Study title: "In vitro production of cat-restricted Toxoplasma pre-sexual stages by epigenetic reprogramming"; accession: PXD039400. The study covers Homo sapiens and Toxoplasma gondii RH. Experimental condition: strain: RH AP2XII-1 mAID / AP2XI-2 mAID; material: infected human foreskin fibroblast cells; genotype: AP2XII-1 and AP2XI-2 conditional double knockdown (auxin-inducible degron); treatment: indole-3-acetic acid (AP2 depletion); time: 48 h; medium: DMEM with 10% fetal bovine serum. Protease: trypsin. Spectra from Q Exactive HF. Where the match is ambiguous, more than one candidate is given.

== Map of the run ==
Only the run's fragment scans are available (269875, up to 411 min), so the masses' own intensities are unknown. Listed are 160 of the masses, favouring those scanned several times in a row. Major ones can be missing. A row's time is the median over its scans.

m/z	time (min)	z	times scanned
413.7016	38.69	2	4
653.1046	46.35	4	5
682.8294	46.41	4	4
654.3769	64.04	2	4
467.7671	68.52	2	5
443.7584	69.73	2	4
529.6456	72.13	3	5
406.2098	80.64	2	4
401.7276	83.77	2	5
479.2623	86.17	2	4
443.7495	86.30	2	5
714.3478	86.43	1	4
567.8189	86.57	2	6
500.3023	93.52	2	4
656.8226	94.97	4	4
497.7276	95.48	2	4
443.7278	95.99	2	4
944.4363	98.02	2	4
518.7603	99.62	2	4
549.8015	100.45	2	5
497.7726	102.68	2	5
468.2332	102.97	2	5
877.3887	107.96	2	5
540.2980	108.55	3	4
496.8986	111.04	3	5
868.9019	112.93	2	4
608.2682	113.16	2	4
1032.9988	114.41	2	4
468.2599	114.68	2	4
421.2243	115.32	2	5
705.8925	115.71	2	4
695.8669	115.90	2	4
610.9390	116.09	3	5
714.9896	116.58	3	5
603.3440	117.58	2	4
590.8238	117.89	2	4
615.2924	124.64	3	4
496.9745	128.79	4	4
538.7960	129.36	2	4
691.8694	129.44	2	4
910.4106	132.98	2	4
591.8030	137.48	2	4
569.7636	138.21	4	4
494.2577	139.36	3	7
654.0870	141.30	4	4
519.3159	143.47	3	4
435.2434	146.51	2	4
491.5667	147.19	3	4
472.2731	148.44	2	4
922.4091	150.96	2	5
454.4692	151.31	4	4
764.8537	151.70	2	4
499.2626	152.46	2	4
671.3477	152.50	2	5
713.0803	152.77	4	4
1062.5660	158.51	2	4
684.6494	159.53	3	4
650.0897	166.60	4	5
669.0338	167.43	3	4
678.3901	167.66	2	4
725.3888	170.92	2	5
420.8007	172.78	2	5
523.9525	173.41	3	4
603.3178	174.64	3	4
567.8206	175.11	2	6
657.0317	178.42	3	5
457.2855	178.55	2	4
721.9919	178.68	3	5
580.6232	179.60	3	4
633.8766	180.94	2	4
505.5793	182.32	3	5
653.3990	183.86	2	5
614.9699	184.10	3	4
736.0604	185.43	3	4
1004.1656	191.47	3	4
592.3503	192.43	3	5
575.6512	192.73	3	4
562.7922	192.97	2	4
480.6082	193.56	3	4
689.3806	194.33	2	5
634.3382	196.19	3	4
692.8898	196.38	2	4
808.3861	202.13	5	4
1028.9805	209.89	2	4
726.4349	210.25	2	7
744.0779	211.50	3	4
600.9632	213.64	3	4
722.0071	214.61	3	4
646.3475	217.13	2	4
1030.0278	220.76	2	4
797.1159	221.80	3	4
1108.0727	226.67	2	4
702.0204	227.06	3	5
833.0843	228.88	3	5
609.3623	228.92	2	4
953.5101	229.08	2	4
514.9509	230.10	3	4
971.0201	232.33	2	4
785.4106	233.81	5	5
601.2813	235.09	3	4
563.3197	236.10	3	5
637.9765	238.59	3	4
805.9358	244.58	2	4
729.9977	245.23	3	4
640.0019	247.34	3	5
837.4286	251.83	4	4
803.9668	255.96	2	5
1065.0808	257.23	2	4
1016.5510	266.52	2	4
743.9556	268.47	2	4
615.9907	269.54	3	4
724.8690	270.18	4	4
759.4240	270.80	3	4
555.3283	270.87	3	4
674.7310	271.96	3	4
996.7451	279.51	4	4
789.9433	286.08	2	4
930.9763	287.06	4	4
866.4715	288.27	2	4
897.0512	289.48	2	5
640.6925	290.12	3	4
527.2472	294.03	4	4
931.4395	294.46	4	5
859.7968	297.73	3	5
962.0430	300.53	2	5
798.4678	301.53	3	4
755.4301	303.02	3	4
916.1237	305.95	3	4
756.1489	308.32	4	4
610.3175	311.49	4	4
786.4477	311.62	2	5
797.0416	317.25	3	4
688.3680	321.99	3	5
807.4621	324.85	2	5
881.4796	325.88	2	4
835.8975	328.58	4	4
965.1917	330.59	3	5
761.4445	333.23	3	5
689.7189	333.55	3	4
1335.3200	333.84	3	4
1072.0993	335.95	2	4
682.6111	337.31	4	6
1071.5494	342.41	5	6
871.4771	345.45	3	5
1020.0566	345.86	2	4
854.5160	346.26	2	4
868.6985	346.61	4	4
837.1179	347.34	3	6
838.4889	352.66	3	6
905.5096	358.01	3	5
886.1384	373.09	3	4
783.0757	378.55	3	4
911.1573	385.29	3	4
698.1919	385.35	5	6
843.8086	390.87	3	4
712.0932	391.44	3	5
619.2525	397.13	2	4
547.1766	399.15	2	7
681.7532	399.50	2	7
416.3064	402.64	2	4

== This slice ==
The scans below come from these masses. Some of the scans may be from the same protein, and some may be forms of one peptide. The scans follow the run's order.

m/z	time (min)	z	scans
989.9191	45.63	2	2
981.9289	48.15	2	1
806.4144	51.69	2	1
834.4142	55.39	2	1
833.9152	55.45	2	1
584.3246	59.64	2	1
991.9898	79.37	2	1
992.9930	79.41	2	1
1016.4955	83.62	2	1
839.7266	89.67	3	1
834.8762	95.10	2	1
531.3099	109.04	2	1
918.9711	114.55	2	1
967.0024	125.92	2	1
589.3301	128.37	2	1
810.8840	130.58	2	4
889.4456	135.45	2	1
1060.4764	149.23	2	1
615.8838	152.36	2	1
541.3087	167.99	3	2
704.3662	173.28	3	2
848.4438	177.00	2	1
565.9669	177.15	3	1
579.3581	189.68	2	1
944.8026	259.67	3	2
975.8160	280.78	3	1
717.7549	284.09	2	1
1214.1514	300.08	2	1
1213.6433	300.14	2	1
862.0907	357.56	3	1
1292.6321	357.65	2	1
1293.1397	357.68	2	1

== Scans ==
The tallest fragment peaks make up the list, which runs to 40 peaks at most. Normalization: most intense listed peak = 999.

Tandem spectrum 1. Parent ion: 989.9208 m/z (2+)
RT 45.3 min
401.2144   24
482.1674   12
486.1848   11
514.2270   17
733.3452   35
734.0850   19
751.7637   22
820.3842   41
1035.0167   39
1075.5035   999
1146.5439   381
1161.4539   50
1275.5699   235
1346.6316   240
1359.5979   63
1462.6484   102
Candidate sequences:
1) M[+15.9949]DGPTDAEAPSASSSSAPER (90%)
From: Adaptin ear-binding coat-associated protein 2 (NECAP-2) isoform 2 family protein (TGVEG_263330, V4Z972, Toxoplasma gondii)
Assignments: y_3 (401.2144); y_7 (733.3452); y_8 (820.3842); y_11 (1075.5035); y_12 (1146.5439); y_13 (1275.5699); y_14 (1346.6316)

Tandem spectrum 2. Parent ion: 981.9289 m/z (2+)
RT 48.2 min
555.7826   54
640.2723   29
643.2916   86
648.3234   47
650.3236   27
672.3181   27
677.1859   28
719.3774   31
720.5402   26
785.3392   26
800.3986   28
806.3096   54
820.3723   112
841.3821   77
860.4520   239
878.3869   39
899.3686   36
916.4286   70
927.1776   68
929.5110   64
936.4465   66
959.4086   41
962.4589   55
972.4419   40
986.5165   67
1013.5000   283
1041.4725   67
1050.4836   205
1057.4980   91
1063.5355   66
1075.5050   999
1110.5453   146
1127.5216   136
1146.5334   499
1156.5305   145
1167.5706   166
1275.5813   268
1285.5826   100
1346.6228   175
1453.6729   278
Against scan 1, this peptide measures about 15.98 Da lighter. The peaks in common include that scan's y_8, y_11, y_12, y_13 and y_14.
Candidate sequences:
1) MDGPTDAEAPSASSSSAPER (90%)
From: Adaptin ear-binding coat-associated protein 2 (NECAP-2) isoform 2 family protein (TGVEG_263330, V4Z972, Toxoplasma gondii)
Assignments: y_8 (820.3723); y_11-H2O (1057.4980); y_11 (1075.5050); y_12 (1146.5334); y_13 (1275.5813); y_14 (1346.6228)

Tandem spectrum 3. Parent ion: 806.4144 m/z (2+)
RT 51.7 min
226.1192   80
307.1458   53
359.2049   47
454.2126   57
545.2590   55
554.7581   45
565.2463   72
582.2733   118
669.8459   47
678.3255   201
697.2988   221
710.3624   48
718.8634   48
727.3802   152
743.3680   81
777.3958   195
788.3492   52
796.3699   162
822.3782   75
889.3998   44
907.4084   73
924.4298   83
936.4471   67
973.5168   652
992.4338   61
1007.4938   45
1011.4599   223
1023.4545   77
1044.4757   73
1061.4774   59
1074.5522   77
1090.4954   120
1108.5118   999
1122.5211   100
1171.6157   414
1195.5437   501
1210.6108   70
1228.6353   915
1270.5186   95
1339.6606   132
Candidate sequences:
1) ASPQGPTPVVC[+57.0215]GSVQK (90%)
From: Dolichyl-di-phosphooligosaccharide-protein glycotransferase, putative (BN1205_045240, A0A0F7UUN3, Toxoplasma gondii)
Assignments: PQ internal (226.1192); y_13-H2O^2+ (669.8459); y_6 (678.3255); y_14-NH3^2+ (718.8634); y_14^2+ (727.3802); y_7 (777.3958); y_9 (973.5168); y_10 (1074.5522); y_11 (1171.6157); y_12 (1228.6353); y_13-NH3 (1339.6606)
Probable co-eluting peptide: DSSQSPSQVDQFC[+57.0215]K, 2+, precursor 806.85. Ions: y_2 (307.1458); y_3 (454.2126); y_4 (582.2733); y_5 (697.2988); y_6 (796.3699); y_7 (924.4298); y_8 (1011.4599); y_9 (1108.5118); y_10 (1195.5437)

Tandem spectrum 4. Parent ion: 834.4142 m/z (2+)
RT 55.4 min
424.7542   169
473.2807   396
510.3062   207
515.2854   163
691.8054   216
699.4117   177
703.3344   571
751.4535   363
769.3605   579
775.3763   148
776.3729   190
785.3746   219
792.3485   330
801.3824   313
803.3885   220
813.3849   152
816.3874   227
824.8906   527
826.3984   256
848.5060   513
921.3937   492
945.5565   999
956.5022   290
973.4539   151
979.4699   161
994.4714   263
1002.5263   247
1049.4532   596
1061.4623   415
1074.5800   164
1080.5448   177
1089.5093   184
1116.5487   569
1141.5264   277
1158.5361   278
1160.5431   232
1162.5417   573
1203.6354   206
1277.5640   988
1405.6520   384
Candidate sequences:
1) FIKDLQEAESNSER isolated at M+2 (90%)
From: Activator of hsp90 atpase, n-terminal protein (BN1205_008760, B9QHU5, Toxoplasma gondii)
Assignments: y_12^2+ (703.3344); y_7 (792.3485); p-NH3^2+ (824.8906); y_8 (921.3937); y_9 (1049.4532); y_10 (1162.5417); y_11 (1277.5640); y_12 (1405.6520)

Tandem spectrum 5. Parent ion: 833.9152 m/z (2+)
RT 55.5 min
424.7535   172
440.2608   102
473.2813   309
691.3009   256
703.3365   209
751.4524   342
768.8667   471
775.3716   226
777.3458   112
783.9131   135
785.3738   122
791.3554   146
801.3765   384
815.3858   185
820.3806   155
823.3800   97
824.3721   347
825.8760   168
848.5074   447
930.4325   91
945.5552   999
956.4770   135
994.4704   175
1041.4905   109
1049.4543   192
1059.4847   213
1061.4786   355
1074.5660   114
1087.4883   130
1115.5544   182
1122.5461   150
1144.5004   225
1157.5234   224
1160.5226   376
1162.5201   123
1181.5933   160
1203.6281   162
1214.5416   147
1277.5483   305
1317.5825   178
Candidate sequences:
1) FIKDLQEAESNSER isolated at M+1 (80%)
From: Activator of hsp90 atpase, n-terminal protein (BN1205_008760, B9QHU5, Toxoplasma gondii), if the peptide is right
Assignments: y_12^2+ (703.3365); y_9 (1049.4543); b_9 (1074.5660); y_10-H2O (1144.5004); y_10 (1162.5201); y_11 (1277.5483)

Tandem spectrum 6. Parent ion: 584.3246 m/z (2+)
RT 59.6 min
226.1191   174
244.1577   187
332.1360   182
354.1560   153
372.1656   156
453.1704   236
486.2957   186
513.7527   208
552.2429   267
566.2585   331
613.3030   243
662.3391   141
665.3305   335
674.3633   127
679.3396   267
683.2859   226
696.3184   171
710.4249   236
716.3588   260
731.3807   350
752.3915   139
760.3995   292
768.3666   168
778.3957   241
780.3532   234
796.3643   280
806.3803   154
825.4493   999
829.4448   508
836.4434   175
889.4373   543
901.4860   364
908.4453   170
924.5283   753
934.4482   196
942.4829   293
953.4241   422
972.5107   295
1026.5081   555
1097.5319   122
Candidate sequences:
1) GSVVDEHALLK (90%)
From: Erythronate-4-phosphate dehydrogenase domain-containing protein (TGVEG_214760, V4ZFK1, Toxoplasma gondii)
Assignments: b_3-H2O (226.1191); DEHA internal (453.1704); y_6 (710.4249); y_7 (825.4493); b_9 (908.4453); y_8 (924.5283)

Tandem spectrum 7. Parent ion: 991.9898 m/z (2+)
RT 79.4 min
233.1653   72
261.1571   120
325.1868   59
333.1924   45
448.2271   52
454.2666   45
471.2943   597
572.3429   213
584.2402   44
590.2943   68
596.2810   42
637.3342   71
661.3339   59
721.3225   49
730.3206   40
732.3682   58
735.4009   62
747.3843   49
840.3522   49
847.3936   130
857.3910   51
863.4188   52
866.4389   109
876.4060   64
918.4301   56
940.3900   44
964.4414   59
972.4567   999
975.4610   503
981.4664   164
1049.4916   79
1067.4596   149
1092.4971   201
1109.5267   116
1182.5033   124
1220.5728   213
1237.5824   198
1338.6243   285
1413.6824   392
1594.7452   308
Candidate sequences:
1) FLQGAQTQQDMYTPINK (99%)
From: Erythronate-4-phosphate dehydrogenase domain-containing protein (TGVEG_214760, V4ZFK1, Toxoplasma gondii)
Assignments: a_2 (233.1653); b_2 (261.1571); PIN internal (325.1868); y_4-NH3 (454.2666); y_4 (471.2943); y_5 (572.3429); y_6 (735.4009); y_7 (866.4389); y_8-NH3 (964.4414); y_8 (981.4664); y_9-NH3 (1092.4971); y_9 (1109.5267); y_10 (1237.5824); y_11 (1338.6243); y_14 (1594.7452)

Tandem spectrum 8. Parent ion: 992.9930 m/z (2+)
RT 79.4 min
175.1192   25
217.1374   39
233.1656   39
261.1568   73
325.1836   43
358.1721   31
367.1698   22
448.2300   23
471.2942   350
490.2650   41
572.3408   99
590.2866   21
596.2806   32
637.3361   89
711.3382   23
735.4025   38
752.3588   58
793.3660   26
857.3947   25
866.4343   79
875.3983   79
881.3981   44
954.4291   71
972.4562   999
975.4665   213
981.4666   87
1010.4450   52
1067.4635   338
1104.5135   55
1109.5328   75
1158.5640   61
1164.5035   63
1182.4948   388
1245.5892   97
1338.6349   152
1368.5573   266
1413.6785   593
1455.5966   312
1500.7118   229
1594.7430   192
Candidate sequences:
1) FLQGAQTQQDMYTPINK isolated at M+2 (99%)
From: Erythronate-4-phosphate dehydrogenase domain-containing protein (TGVEG_214760, V4ZFK1, Toxoplasma gondii)
Assignments: a_2 (233.1656); b_2 (261.1568); PIN internal (325.1836); QTQ internal (358.1721); y_4 (471.2942); y_5 (572.3408); y_6 (735.4025); y_7 (866.4343); y_8 (981.4666); y_9 (1109.5328); y_11 (1338.6349); y_14 (1594.7430)

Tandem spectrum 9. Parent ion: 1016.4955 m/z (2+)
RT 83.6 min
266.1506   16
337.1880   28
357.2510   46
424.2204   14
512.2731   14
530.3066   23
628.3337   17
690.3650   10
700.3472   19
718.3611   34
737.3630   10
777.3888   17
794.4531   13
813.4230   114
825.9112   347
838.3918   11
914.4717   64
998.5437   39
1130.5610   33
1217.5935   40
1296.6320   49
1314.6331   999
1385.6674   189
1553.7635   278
Candidate sequences:
1) FFSPPAAPSSETPGENIQR (99%)
From: Dolichyl-di-phosphooligosaccharide-protein glycotransferase, putative (BN1205_045240, A0A0F7UUN3, Toxoplasma gondii)
Assignments: PPA internal (266.1506); PPAA internal (337.1880); PAAPS internal (424.2204); y_4 (530.3066); a_7 (690.3650); b_7-H2O (700.3472); b_7 (718.3611); y_15^2+ (777.3888); y_7 (813.4230); y_16^2+ (825.9112); y_8 (914.4717); y_10 (1130.5610); y_11 (1217.5935); y_12-H2O (1296.6320); y_12 (1314.6331); y_13 (1385.6674); y_15 (1553.7635)

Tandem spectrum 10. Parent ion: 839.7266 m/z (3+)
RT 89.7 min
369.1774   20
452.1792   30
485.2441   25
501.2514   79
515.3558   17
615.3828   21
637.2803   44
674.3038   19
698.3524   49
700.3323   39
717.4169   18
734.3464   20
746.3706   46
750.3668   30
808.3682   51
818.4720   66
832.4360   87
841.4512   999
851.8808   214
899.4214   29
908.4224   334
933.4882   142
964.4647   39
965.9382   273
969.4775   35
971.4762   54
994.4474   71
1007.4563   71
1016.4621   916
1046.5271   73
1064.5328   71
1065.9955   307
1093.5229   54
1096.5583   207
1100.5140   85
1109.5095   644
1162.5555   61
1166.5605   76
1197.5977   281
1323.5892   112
Candidate sequences:
1) GEISVTDISSESVEDRDYTTSAR (90%)
From: Activator of hsp90 atpase, n-terminal protein (BN1205_008760, B9QHU5, Toxoplasma gondii)
Assignments: b_4-H2O (369.1774); y_8^2+ (485.2441); y_6 (698.3524); y_12^2+ (700.3323); y_14^2+ (808.3682); y_15^2+ (851.8808); y_16-H2O^2+ (899.4214); y_16^2+ (908.4224); y_17^2+ (965.9382); y_8 (969.4775); b_10-H2O (971.4762); y_18-H2O^2+ (1007.4563); y_18^2+ (1016.4621); y_19^2+ (1065.9955); b_11-H2O (1100.5140); y_20^2+ (1109.5095)
Probable co-eluting peptide: SDGGYTYDTSDLAAIK, 2+, precursor 838.89. Ions: y_5 (515.3558); y_7 (717.4169); y_9 (933.4882); y_10 (1096.5583); y_11 (1197.5977)

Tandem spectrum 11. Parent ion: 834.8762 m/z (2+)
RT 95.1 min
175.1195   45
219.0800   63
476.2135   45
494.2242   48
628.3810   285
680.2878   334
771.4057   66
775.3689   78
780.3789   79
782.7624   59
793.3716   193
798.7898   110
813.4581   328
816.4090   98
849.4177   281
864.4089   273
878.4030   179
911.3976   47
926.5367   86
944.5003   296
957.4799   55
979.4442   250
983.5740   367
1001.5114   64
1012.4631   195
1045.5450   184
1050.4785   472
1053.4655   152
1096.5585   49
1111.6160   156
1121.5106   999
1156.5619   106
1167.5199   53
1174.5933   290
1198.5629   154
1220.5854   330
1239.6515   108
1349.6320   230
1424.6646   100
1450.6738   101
Candidate sequences:
1) M[+15.9949]ATEVAADALGEEW[+31.9898]K (90%)
From: Small ribosomal subunit protein eS6 (RPS6, P62753, Homo sapiens)
Assignments: b_2 (219.0800); y_3-H2O (476.2135); y_3 (494.2242); y_5 (680.2878); y_6-H2O (775.3689); y_6 (793.3716); y_7 (864.4089); y_8 (979.4442); y_9 (1050.4785); y_10 (1121.5106); y_11 (1220.5854); y_12 (1349.6320); y_13 (1450.6738)

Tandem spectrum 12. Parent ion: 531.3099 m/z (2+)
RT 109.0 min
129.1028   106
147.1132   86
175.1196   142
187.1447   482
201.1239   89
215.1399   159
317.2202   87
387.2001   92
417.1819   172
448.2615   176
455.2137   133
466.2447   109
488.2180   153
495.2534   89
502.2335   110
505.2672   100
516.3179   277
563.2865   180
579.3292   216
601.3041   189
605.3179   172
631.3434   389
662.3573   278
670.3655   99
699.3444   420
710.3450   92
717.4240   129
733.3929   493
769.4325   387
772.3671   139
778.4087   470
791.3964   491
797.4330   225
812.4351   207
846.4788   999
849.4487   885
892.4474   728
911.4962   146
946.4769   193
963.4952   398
Candidate sequences:
1) TILAVDMAVK isolated at M+1 (99%)
From: Activator of hsp90 atpase, n-terminal protein (BN1205_008760, B9QHU5, Toxoplasma gondii)
Assignments: y_1-H2O (129.1028); y_1 (147.1132); a_2 (187.1447); b_2 (215.1399); y_3 (317.2202); AVDM internal (417.1819); y_4 (448.2615); y_5 (563.2865); y_6 (662.3573); y_7 (733.3929); b_8-H2O (797.4330); y_8 (846.4788)

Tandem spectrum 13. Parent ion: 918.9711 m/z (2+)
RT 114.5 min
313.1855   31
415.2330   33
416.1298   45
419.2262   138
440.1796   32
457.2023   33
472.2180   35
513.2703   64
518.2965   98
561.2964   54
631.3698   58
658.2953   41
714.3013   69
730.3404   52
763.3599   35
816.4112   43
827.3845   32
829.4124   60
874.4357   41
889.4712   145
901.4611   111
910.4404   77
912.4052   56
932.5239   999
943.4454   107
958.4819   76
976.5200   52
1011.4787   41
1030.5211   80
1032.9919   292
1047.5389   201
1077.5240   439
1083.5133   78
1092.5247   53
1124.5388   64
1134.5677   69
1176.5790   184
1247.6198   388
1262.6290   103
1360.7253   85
Candidate sequences:
1) SASQTLAEDPGFLVTNGK isolated at M+2 (99%)
From: Erythronate-4-phosphate dehydrogenase domain-containing protein (TGVEG_214760, V4ZFK1, Toxoplasma gondii)
Assignments: PGFL internal (415.2330); y_4 (419.2262); b_5-H2O (457.2023); y_5 (518.2965); y_6 (631.3698); y_17^2+ (874.4357); y_9 (932.5239); y_10-NH3 (1030.5211); y_10 (1047.5389); y_11 (1176.5790); y_12 (1247.6198); y_13 (1360.7253)

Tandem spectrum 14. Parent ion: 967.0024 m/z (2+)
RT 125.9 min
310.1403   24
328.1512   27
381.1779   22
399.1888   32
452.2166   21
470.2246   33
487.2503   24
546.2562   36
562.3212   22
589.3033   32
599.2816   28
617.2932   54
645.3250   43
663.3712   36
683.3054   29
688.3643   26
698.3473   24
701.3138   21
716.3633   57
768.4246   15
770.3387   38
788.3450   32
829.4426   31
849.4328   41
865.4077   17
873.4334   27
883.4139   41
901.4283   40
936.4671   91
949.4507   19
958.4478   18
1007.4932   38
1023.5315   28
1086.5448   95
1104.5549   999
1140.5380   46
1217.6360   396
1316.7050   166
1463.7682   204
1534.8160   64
Candidate sequences:
1) APETAFVLPASGETSASLGK (99%)
From: Dolichyl-di-phosphooligosaccharide-protein glycotransferase, putative (BN1205_045240, A0A0F7UUN3, Toxoplasma gondii)
Assignments: PET-H2O internal (310.1403); PET internal (328.1512); b_4-H2O (381.1779); b_4 (399.1888); b_5-H2O (452.2166); b_5 (470.2246); PETAF internal (546.2562); y_6 (562.3212); a_6 (589.3033); b_6-H2O (599.2816); b_6 (617.2932); PETAFV internal (645.3250); y_7 (663.3712); a_7 (688.3643); b_7-H2O (698.3473); b_7 (716.3633); b_8 (829.4426); y_9 (849.4328); y_10 (936.4671); y_11 (1007.4932); y_12-H2O (1086.5448); y_12 (1104.5549); y_13 (1217.6360); y_14 (1316.7050); y_15 (1463.7682); y_16 (1534.8160)

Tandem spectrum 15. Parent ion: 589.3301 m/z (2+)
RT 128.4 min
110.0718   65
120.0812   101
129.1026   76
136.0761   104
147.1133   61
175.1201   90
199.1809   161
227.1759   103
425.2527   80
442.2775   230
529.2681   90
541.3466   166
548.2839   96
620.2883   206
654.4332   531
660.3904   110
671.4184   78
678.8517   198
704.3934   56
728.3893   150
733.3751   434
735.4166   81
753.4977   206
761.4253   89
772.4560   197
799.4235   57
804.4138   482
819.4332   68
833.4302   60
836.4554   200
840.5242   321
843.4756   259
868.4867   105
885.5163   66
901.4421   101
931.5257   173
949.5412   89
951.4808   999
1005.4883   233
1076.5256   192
Candidate sequences:
1) LLFALNEETK (99%)
From: Putative serine/threonine protein phosphatase, related protein (BN1205_062980, B9Q6T7, Toxoplasma gondii)
Assignments: F immonium (120.0812); y_1-H2O (129.1026); y_1 (147.1133); a_2 (199.1809); b_2 (227.1759); y_5 (620.2883); y_6 (733.3751); y_7 (804.4138); y_8 (951.4808)
Probable co-eluting peptide: GDYSVLVPGLR, 2+, precursor 588.33. Ions: y_1 (175.1201); y_4 (442.2775); y_5 (541.3466); y_6 (654.4332); y_7 (753.4977)

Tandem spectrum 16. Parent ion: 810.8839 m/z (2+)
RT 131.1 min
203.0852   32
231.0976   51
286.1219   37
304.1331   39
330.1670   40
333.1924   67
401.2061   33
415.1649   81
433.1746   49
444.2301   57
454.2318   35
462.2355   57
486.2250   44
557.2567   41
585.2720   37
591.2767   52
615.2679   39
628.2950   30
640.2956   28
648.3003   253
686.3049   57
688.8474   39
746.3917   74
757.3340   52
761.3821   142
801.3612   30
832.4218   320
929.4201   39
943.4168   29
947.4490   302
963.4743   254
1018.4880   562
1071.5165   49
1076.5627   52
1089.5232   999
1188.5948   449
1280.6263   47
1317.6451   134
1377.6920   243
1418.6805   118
Candidate sequences:
1) MATEVAADALGEEWK (99%)
From: Small ribosomal subunit protein eS6 (RPS6, P62753, Homo sapiens)
Assignments: b_2 (203.0852); TE internal (231.0976); b_3-H2O (286.1219); b_3 (304.1331); TEV internal (330.1670); y_2 (333.1924); ATEV internal (401.2061); b_4-H2O (415.1649); b_4 (433.1746); y_3 (462.2355); b_6-H2O (585.2720); y_4 (591.2767); y_5 (648.3003); y_6 (761.3821); y_7 (832.4218); y_8 (947.4490); y_9 (1018.4880); y_10-H2O (1071.5165); y_10 (1089.5232); y_11 (1188.5948); y_12 (1317.6451); y_13 (1418.6805)

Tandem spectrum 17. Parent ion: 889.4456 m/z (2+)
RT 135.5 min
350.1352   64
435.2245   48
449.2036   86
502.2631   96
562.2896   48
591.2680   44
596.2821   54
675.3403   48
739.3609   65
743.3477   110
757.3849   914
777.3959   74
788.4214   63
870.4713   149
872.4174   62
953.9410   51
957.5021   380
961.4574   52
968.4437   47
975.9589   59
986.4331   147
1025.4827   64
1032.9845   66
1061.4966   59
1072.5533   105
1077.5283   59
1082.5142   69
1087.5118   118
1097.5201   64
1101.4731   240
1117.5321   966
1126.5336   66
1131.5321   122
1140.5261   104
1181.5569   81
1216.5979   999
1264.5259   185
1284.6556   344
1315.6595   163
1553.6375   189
Candidate sequences:
1) ISDFVVC[+57.0215]SLPGTPETR (90%)
From: Erythronate-4-phosphate dehydrogenase domain-containing protein (TGVEG_214760, V4ZFK1, Toxoplasma gondii)
Assignments: SDF internal (350.1352); SDFV internal (449.2036); y_4 (502.2631); b_5 (562.2896); y_7 (757.3849); y_8 (870.4713); y_9 (957.5021); y_10 (1117.5321); y_11 (1216.5979); y_12 (1315.6595)

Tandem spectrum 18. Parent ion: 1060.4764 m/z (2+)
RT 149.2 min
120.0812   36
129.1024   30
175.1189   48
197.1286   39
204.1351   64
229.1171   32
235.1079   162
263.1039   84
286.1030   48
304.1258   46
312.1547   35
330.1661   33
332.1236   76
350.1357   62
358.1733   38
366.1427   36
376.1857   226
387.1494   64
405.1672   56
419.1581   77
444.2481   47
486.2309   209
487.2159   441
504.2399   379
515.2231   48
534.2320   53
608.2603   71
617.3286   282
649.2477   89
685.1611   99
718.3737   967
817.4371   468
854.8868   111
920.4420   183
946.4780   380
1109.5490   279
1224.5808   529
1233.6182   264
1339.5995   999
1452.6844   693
Candidate sequences:
1) DFSSETLDDYEVTIQGDGK isolated at M+1 (99%)
From: Activator of hsp90 atpase, n-terminal protein (BN1205_008760, B9QHU5, Toxoplasma gondii)
Assignments: F immonium (120.0812); y_1-H2O (129.1024); y_2 (204.1351); LD internal (229.1171); a_2 (235.1079); b_2 (263.1039); TLD-H2O internal (312.1547); TLD internal (330.1661); b_3-H2O (332.1236); b_3 (350.1357); y_4-H2O (358.1733); y_4 (376.1857); b_4-H2O (419.1581); y_5-H2O (486.2309); y_5-NH3 (487.2159); y_5 (504.2399); y_6 (617.3286); b_6-H2O (649.2477); y_7 (718.3737); y_8 (817.4371); y_9 (946.4780); y_10 (1109.5490); y_11 (1224.5808); y_12 (1339.5995); y_13 (1452.6844)

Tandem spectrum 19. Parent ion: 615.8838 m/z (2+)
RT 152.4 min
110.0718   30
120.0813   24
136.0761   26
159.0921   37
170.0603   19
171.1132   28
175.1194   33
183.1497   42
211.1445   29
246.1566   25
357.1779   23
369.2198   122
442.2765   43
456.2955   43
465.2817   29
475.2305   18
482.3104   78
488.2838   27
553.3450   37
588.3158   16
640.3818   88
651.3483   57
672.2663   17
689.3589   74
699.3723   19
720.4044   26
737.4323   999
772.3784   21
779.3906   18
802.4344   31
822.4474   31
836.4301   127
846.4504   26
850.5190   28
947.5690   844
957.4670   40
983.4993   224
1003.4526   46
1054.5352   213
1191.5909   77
Candidate sequences:
1) AVLPIPSAPPLR (99%)
From: Dolichyl-di-phosphooligosaccharide-protein glycotransferase, putative (BN1205_045240, A0A0F7UUN3, Toxoplasma gondii)
Assignments: b_2 (171.1132); y_1 (175.1194); LP-CO internal (183.1497); LP internal (211.1445); y_7^2+ (369.2198); y_4-NH3 (465.2817); y_4 (482.3104); y_5 (553.3450); y_6 (640.3818); y_7-NH3 (720.4044); y_7 (737.4323); y_8 (850.5190); y_9 (947.5690)

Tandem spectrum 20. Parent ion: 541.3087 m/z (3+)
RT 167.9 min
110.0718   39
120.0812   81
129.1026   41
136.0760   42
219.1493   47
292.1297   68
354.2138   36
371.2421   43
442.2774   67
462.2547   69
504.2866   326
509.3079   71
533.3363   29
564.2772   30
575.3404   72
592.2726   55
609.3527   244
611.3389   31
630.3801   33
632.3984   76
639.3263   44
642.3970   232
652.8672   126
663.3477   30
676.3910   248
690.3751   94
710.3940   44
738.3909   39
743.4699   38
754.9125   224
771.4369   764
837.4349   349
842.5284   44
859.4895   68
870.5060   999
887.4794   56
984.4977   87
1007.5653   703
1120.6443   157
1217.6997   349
Candidate sequences:
1) IGFSPLHVESLAPVR (99%)
From: Dolichyl-di-phosphooligosaccharide-protein glycotransferase, putative (BN1205_045240, A0A0F7UUN3, Toxoplasma gondii)
Assignments: H immonium (110.0718); F immonium (120.0812); GFS internal (292.1297); y_3-NH3 (354.2138); y_3 (371.2421); y_4 (442.2774); y_9^2+ (504.2866); y_11^2+ (609.3527); y_6 (642.3970); y_12^2+ (652.8672); PLHVES internal (663.3477); y_14^2+ (754.9125); y_7 (771.4369); y_8 (870.5060); y_9 (1007.5653); y_10 (1120.6443); y_11 (1217.6997)
Probable co-eluting peptide: VFFDISIDK, 2+, precursor 542.29. Ions: y_4 (462.2547); y_5 (575.3404); y_7 (837.4349); y_8 (984.4977)

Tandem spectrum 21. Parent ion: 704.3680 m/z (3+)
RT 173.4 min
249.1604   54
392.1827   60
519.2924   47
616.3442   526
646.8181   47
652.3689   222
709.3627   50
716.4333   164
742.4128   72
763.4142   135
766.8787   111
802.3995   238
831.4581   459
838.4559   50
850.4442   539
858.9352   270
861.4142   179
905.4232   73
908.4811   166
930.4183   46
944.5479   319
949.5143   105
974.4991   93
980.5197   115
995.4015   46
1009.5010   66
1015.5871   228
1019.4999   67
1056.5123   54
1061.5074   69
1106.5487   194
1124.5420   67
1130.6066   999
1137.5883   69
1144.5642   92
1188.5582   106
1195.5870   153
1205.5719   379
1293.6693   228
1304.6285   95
Candidate sequences:
1) LKDQNFDISTVSFPLSSGR (90%)
From: Dolichyl-di-phosphooligosaccharide-protein glycotransferase, putative (BN1205_045240, A0A0F7UUN3, Toxoplasma gondii)
Assignments: y_5 (519.2924); y_6 (616.3442); y_7 (763.4142); y_8 (850.4442); b_7 (861.4142); y_9 (949.5143); b_8 (974.4991); y_11 (1137.5883); b_10-H2O (1144.5642)

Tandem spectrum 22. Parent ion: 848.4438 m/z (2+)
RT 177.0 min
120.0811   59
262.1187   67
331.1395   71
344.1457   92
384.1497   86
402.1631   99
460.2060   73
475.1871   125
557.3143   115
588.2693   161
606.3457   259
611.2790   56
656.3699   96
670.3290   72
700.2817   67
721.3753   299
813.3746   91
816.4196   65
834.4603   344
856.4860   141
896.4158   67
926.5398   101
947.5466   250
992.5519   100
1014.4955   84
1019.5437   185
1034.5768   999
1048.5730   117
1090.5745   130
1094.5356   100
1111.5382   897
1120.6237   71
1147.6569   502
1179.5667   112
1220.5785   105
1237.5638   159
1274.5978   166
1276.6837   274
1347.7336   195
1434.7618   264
Candidate sequences:
1) FNSAELSLLDGSTTLK (99%)
From: Activator of hsp90 atpase, n-terminal protein (BN1205_008760, B9QHU5, Toxoplasma gondii)
Assignments: F immonium (120.0811); b_2 (262.1187); b_3-H2O (331.1395); NSAE internal (402.1631); y_6 (606.3457); y_7 (721.3753); y_8 (834.4603); y_9 (947.5466); y_10 (1034.5768); y_11 (1147.6569); y_12 (1276.6837); y_13 (1347.7336); y_14 (1434.7618)

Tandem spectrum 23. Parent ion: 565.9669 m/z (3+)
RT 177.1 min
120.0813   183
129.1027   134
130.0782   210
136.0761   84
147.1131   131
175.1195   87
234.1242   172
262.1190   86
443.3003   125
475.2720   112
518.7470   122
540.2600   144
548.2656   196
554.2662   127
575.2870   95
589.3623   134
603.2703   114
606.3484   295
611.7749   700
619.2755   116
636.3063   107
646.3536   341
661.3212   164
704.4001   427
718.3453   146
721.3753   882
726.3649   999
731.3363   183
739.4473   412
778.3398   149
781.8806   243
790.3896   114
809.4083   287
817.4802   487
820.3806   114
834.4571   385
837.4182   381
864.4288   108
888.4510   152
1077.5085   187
The same neutral mass as scan 22, at another charge and at about the same time. Shared peaks include that scan's b_2, y_6, y_7 and y_8.
Candidate sequences:
1) FNSAELSLLDGSTTLK (90%)
From: Activator of hsp90 atpase, n-terminal protein (BN1205_008760, B9QHU5, Toxoplasma gondii)
Assignments: F immonium (120.0813); y_1-H2O (129.1027); y_1 (147.1131); a_2 (234.1242); b_2 (262.1190); y_6 (606.3484); y_7 (721.3753); b_7-H2O (731.3363); y_8 (834.4571)

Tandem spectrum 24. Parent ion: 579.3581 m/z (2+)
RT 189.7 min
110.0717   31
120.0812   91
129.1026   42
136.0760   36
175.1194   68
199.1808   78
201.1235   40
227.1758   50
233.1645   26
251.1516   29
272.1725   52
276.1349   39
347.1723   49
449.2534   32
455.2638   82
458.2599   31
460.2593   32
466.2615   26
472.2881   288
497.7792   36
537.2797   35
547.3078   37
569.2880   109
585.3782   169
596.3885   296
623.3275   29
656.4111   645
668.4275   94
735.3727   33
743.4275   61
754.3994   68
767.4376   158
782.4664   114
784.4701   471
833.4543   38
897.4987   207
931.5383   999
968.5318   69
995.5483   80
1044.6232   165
Candidate sequences:
1) ILFQALPSLR (99%)
From: Putative serine/threonine protein phosphatase, related protein (BN1205_062980, B9Q6T7, Toxoplasma gondii)
Assignments: F immonium (120.0812); y_1 (175.1194); a_2 (199.1808); SL internal (201.1235); b_2 (227.1758); FQ internal (276.1349); FQA internal (347.1723); y_4-NH3 (455.2638); LFQA internal (460.2593); y_4 (472.2881); y_5 (585.3782); y_6 (656.4111); y_7-NH3 (767.4376); y_7 (784.4701); y_8 (931.5383); y_9 (1044.6232)

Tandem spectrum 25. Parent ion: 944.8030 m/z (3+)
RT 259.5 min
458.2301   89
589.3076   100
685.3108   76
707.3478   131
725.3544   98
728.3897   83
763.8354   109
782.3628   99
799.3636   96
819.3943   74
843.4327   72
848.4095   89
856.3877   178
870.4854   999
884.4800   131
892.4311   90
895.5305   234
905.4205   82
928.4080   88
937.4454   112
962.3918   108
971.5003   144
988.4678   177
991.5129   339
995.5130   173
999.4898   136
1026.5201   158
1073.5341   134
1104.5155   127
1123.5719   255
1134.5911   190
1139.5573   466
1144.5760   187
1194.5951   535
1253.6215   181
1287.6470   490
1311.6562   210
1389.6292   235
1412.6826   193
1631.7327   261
Candidate sequences:
1) EALADATAVFVLDNDGSC[+57.0215]LPALYAHAK (60%)
From: Erythronate-4-phosphate dehydrogenase domain-containing protein (TGVEG_214760, V4ZFK1, Toxoplasma gondii), if the peptide is right
Assignments: y_5 (589.3076); b_8-H2O (725.3544); y_8 (870.4854); b_10-H2O (971.5003); y_12 (1287.6470); b_14-H2O (1412.6826); y_15 (1631.7327)

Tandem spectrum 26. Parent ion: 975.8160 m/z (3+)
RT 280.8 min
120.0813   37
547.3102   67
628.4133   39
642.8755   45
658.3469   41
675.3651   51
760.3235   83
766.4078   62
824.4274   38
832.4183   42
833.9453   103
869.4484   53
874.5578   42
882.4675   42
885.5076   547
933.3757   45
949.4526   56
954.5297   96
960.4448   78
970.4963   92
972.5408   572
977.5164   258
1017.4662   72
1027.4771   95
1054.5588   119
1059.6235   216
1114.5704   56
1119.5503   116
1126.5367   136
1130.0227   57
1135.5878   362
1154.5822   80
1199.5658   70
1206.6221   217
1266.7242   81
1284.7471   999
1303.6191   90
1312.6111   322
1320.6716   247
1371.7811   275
Candidate sequences:
1) GTEGSNGRPGLVADFFNAYSPLQGTLEK (90%)
From: Dolichyl-di-phosphooligosaccharide-protein glycotransferase, putative (BN1205_045240, A0A0F7UUN3, Toxoplasma gondii)
Assignments: F immonium (120.0813); y_5 (547.3102); y_6-NH3 (658.3469); y_6 (675.3651); y_8 (885.5076); y_9-H2O (954.5297); y_9 (972.5408); y_10 (1135.5878); y_11 (1206.6221); y_12 (1320.6716)

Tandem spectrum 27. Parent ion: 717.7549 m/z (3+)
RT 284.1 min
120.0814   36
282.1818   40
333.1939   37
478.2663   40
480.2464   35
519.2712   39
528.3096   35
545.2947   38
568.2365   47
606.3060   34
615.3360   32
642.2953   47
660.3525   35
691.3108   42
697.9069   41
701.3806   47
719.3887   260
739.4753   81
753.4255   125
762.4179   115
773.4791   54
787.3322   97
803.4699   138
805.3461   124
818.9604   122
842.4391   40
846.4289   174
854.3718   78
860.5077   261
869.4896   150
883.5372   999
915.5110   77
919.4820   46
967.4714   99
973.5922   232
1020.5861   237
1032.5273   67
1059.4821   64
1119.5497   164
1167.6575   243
Candidate sequences:
1) LSVLTIEGGIFHPSAIAAVVR isolated at M+1 (90%)
Assignments: F immonium (120.0814); b_3-H2O (282.1818); y_14^2+ (697.9069); y_15-H2O^2+ (753.4255); y_15^2+ (762.4179); y_16^2+ (818.9604); y_17^2+ (869.4896); y_9 (883.5372); y_10 (1020.5861); y_11 (1167.6575)

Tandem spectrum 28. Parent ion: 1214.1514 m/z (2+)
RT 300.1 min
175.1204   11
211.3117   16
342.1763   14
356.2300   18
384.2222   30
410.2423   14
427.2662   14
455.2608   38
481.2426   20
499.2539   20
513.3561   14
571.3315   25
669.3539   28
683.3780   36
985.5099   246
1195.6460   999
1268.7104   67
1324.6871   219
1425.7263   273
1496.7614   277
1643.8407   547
Candidate sequences:
1) ALAGAALDVFATEPLPETSPLWR isolated at M+2 (99%)
From: Erythronate-4-phosphate dehydrogenase domain-containing protein (TGVEG_214760, V4ZFK1, Toxoplasma gondii)
Assignments: y_1 (175.1204); a_5 (356.2300); b_5 (384.2222); a_6 (427.2662); b_6 (455.2608); y_4 (571.3315); b_8 (683.3780); y_8 (985.5099); y_10 (1195.6460); y_11 (1324.6871); y_12 (1425.7263); y_13 (1496.7614); y_14 (1643.8407)

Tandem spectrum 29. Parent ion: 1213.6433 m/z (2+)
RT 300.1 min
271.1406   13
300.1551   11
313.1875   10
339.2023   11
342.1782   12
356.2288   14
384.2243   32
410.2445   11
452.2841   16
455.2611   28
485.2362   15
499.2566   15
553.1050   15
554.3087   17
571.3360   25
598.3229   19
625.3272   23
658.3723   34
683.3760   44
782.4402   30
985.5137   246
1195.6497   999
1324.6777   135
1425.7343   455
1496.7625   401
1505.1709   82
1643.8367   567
Candidate sequences:
1) ALAGAALDVFATEPLPETSPLWR isolated at M+1 (99%)
From: Erythronate-4-phosphate dehydrogenase domain-containing protein (TGVEG_214760, V4ZFK1, Toxoplasma gondii)
Assignments: AGAA internal (271.1406); ALD internal (300.1551); b_4 (313.1875); a_5 (356.2288); b_5 (384.2243); b_6 (455.2611); y_4-NH3 (554.3087); y_4 (571.3360); y_5 (658.3723); b_8 (683.3760); b_9 (782.4402); y_8 (985.5137); y_10 (1195.6497); y_11 (1324.6777); y_12 (1425.7343); y_13 (1496.7625); y_14 (1643.8367)

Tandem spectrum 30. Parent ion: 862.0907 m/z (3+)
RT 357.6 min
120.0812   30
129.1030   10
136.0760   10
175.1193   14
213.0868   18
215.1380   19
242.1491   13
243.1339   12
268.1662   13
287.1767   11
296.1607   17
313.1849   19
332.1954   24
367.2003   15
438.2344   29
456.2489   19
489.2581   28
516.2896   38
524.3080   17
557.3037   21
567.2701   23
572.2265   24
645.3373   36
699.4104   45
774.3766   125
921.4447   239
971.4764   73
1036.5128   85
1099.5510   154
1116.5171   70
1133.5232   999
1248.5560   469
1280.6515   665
Candidate sequences:
1) ELAAALTTFFTAVDPDFEEAQAAR (90%)
From: Dolichyl-di-phosphooligosaccharide-protein glycotransferase, putative (BN1205_045240, A0A0F7UUN3, Toxoplasma gondii)
Assignments: F immonium (120.0812); y_1 (175.1193); DP internal (213.0868); a_2 (215.1380); b_2 (243.1339); b_3-H2O (296.1607); b_4-H2O (367.2003); b_5-H2O (438.2344); b_5 (456.2489); y_5 (516.2896); y_10^2+ (567.2701); y_6 (645.3373); y_7 (774.3766); y_8 (921.4447); y_10 (1133.5232); y_11 (1248.5560)

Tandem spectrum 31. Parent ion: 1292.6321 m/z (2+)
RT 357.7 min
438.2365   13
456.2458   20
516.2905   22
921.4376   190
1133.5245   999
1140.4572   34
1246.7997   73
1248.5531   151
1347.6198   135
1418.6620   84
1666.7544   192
Same neutral mass as scan 30, in a different charge state and at about the same time. Recurring here: that scan's b_5, y_5, y_8, y_10 and y_11.
Candidate sequences:
1) ELAAALTTFFTAVDPDFEEAQAAR (90%)
From: Dolichyl-di-phosphooligosaccharide-protein glycotransferase, putative (BN1205_045240, A0A0F7UUN3, Toxoplasma gondii)
Assignments: b_5-H2O (438.2365); b_5 (456.2458); y_5 (516.2905); y_8 (921.4376); y_10 (1133.5245); y_11 (1248.5531); y_12 (1347.6198); y_13 (1418.6620)

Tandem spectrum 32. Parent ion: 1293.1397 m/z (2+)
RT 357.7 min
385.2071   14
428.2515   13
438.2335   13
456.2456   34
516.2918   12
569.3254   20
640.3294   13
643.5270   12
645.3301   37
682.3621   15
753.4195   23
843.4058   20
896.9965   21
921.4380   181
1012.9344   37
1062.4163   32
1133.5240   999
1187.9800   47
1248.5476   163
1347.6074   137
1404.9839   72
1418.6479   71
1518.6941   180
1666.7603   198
Candidate sequences:
1) ELAAALTTFFTAVDPDFEEAQAAR isolated at M+1 (90%)
From: Dolichyl-di-phosphooligosaccharide-protein glycotransferase, putative (BN1205_045240, A0A0F7UUN3, Toxoplasma gondii)
Assignments: b_4 (385.2071); a_5 (428.2515); b_5-H2O (438.2335); b_5 (456.2456); y_5 (516.2918); b_6 (569.3254); y_6 (645.3301); b_8-H2O (753.4195); y_8 (921.4380); y_10 (1133.5240); y_11 (1248.5476); y_12 (1347.6074); y_13 (1418.6479); y_15 (1666.7603)

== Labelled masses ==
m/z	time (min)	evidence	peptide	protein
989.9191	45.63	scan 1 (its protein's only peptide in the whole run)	M[+15.9949]DGPTDAEAPSASSSSAPER	Adaptin ear-binding coat-associated protein 2 (NECAP-2) isoform 2 family protein (V4Z972) (rests on one peptide)
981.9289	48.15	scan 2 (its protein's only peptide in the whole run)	MDGPTDAEAPSASSSSAPER	Adaptin ear-binding coat-associated protein 2 (NECAP-2) isoform 2 family protein (V4Z972) (rests on one peptide)
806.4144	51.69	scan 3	ASPQGPTPVVC[+57.0215]GSVQK	Dolichyl-di-phosphooligosaccharide-protein glycotransferase, putative (A0A0F7UUN3)
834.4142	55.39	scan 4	FIKDLQEAESNSER isolated at M+2	Activator of hsp90 atpase, n-terminal protein (B9QHU5)
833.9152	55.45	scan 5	FIKDLQEAESNSER isolated at M+1 (uncertain)	Activator of hsp90 atpase, n-terminal protein (B9QHU5), if the peptide is right
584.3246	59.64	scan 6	GSVVDEHALLK	Erythronate-4-phosphate dehydrogenase domain-containing protein (V4ZFK1)
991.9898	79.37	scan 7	FLQGAQTQQDMYTPINK	Erythronate-4-phosphate dehydrogenase domain-containing protein (V4ZFK1)
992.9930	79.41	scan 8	FLQGAQTQQDMYTPINK isolated at M+2	Erythronate-4-phosphate dehydrogenase domain-containing protein (V4ZFK1)
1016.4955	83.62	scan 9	FFSPPAAPSSETPGENIQR	Dolichyl-di-phosphooligosaccharide-protein glycotransferase, putative (A0A0F7UUN3)
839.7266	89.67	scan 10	GEISVTDISSESVEDRDYTTSAR	Activator of hsp90 atpase, n-terminal protein (B9QHU5)
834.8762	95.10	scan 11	M[+15.9949]ATEVAADALGEEW[+31.9898]K	RPS6
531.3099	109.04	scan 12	TILAVDMAVK isolated at M+1	Activator of hsp90 atpase, n-terminal protein (B9QHU5)
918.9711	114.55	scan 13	SASQTLAEDPGFLVTNGK isolated at M+2	Erythronate-4-phosphate dehydrogenase domain-containing protein (V4ZFK1)
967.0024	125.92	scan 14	APETAFVLPASGETSASLGK	Dolichyl-di-phosphooligosaccharide-protein glycotransferase, putative (A0A0F7UUN3)
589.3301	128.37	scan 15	LLFALNEETK	Putative serine/threonine protein phosphatase, related protein (B9Q6T7)
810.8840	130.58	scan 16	MATEVAADALGEEWK	RPS6
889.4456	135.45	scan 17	ISDFVVC[+57.0215]SLPGTPETR	Erythronate-4-phosphate dehydrogenase domain-containing protein (V4ZFK1)
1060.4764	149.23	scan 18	DFSSETLDDYEVTIQGDGK isolated at M+1	Activator of hsp90 atpase, n-terminal protein (B9QHU5)
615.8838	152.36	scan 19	AVLPIPSAPPLR	Dolichyl-di-phosphooligosaccharide-protein glycotransferase, putative (A0A0F7UUN3)
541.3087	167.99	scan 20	IGFSPLHVESLAPVR	Dolichyl-di-phosphooligosaccharide-protein glycotransferase, putative (A0A0F7UUN3)
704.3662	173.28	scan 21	LKDQNFDISTVSFPLSSGR	Dolichyl-di-phosphooligosaccharide-protein glycotransferase, putative (A0A0F7UUN3)
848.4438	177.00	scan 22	FNSAELSLLDGSTTLK	Activator of hsp90 atpase, n-terminal protein (B9QHU5)
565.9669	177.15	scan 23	FNSAELSLLDGSTTLK	Activator of hsp90 atpase, n-terminal protein (B9QHU5)
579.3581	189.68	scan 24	ILFQALPSLR	Putative serine/threonine protein phosphatase, related protein (B9Q6T7)
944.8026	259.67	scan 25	EALADATAVFVLDNDGSC[+57.0215]LPALYAHAK (uncertain)	Erythronate-4-phosphate dehydrogenase domain-containing protein (V4ZFK1), if the peptide is right
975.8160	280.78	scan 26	GTEGSNGRPGLVADFFNAYSPLQGTLEK	Dolichyl-di-phosphooligosaccharide-protein glycotransferase, putative (A0A0F7UUN3)
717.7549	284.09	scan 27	LSVLTIEGGIFHPSAIAAVVR isolated at M+1	-
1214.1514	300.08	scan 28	ALAGAALDVFATEPLPETSPLWR isolated at M+2	Erythronate-4-phosphate dehydrogenase domain-containing protein (V4ZFK1)
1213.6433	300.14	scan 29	ALAGAALDVFATEPLPETSPLWR isolated at M+1	Erythronate-4-phosphate dehydrogenase domain-containing protein (V4ZFK1)
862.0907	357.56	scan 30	ELAAALTTFFTAVDPDFEEAQAAR	Dolichyl-di-phosphooligosaccharide-protein glycotransferase, putative (A0A0F7UUN3)
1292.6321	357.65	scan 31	ELAAALTTFFTAVDPDFEEAQAAR	Dolichyl-di-phosphooligosaccharide-protein glycotransferase, putative (A0A0F7UUN3)
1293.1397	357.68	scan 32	ELAAALTTFFTAVDPDFEEAQAAR isolated at M+1	Dolichyl-di-phosphooligosaccharide-protein glycotransferase, putative (A0A0F7UUN3)

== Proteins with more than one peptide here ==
- Scans 3, 9, 14, 19, 20, 21, 26, 30, 31 and 32: 8 peptides of Dolichyl-di-phosphooligosaccharide-protein glycotransferase, putative (BN1205_045240, A0A0F7UUN3, Toxoplasma gondii). These scans cover residues 99-126, 148-166, 196-219, 270-297, 372-391, 567-581 and 624-642 of its 654 residues.
- Scans 4, 10, 12, 18, 22 and 23: 5 peptides of Activator of hsp90 atpase, n-terminal protein (BN1205_008760, B9QHU5, Toxoplasma gondii). These scans cover residues 68-77, 94-116, 155-168, 260-275 and 329-347 of its 381 residues. Scan 5 may belong here too.
- Scans 6, 7, 8, 13, 17, 28 and 29: 5 peptides of Erythronate-4-phosphate dehydrogenase domain-containing protein (TGVEG_214760, V4ZFK1, Toxoplasma gondii). These scans cover residues 134-151, 253-268, 291-301, 307-329 and 362-378 of its 382 residues. Scan 25 may belong here too.
- Scans 15 and 24: 2 peptides of Putative serine/threonine protein phosphatase, related protein (BN1205_062980, B9Q6T7, Toxoplasma gondii). These scans cover residues 410-419 and 1022-1031 of its 1072 residues.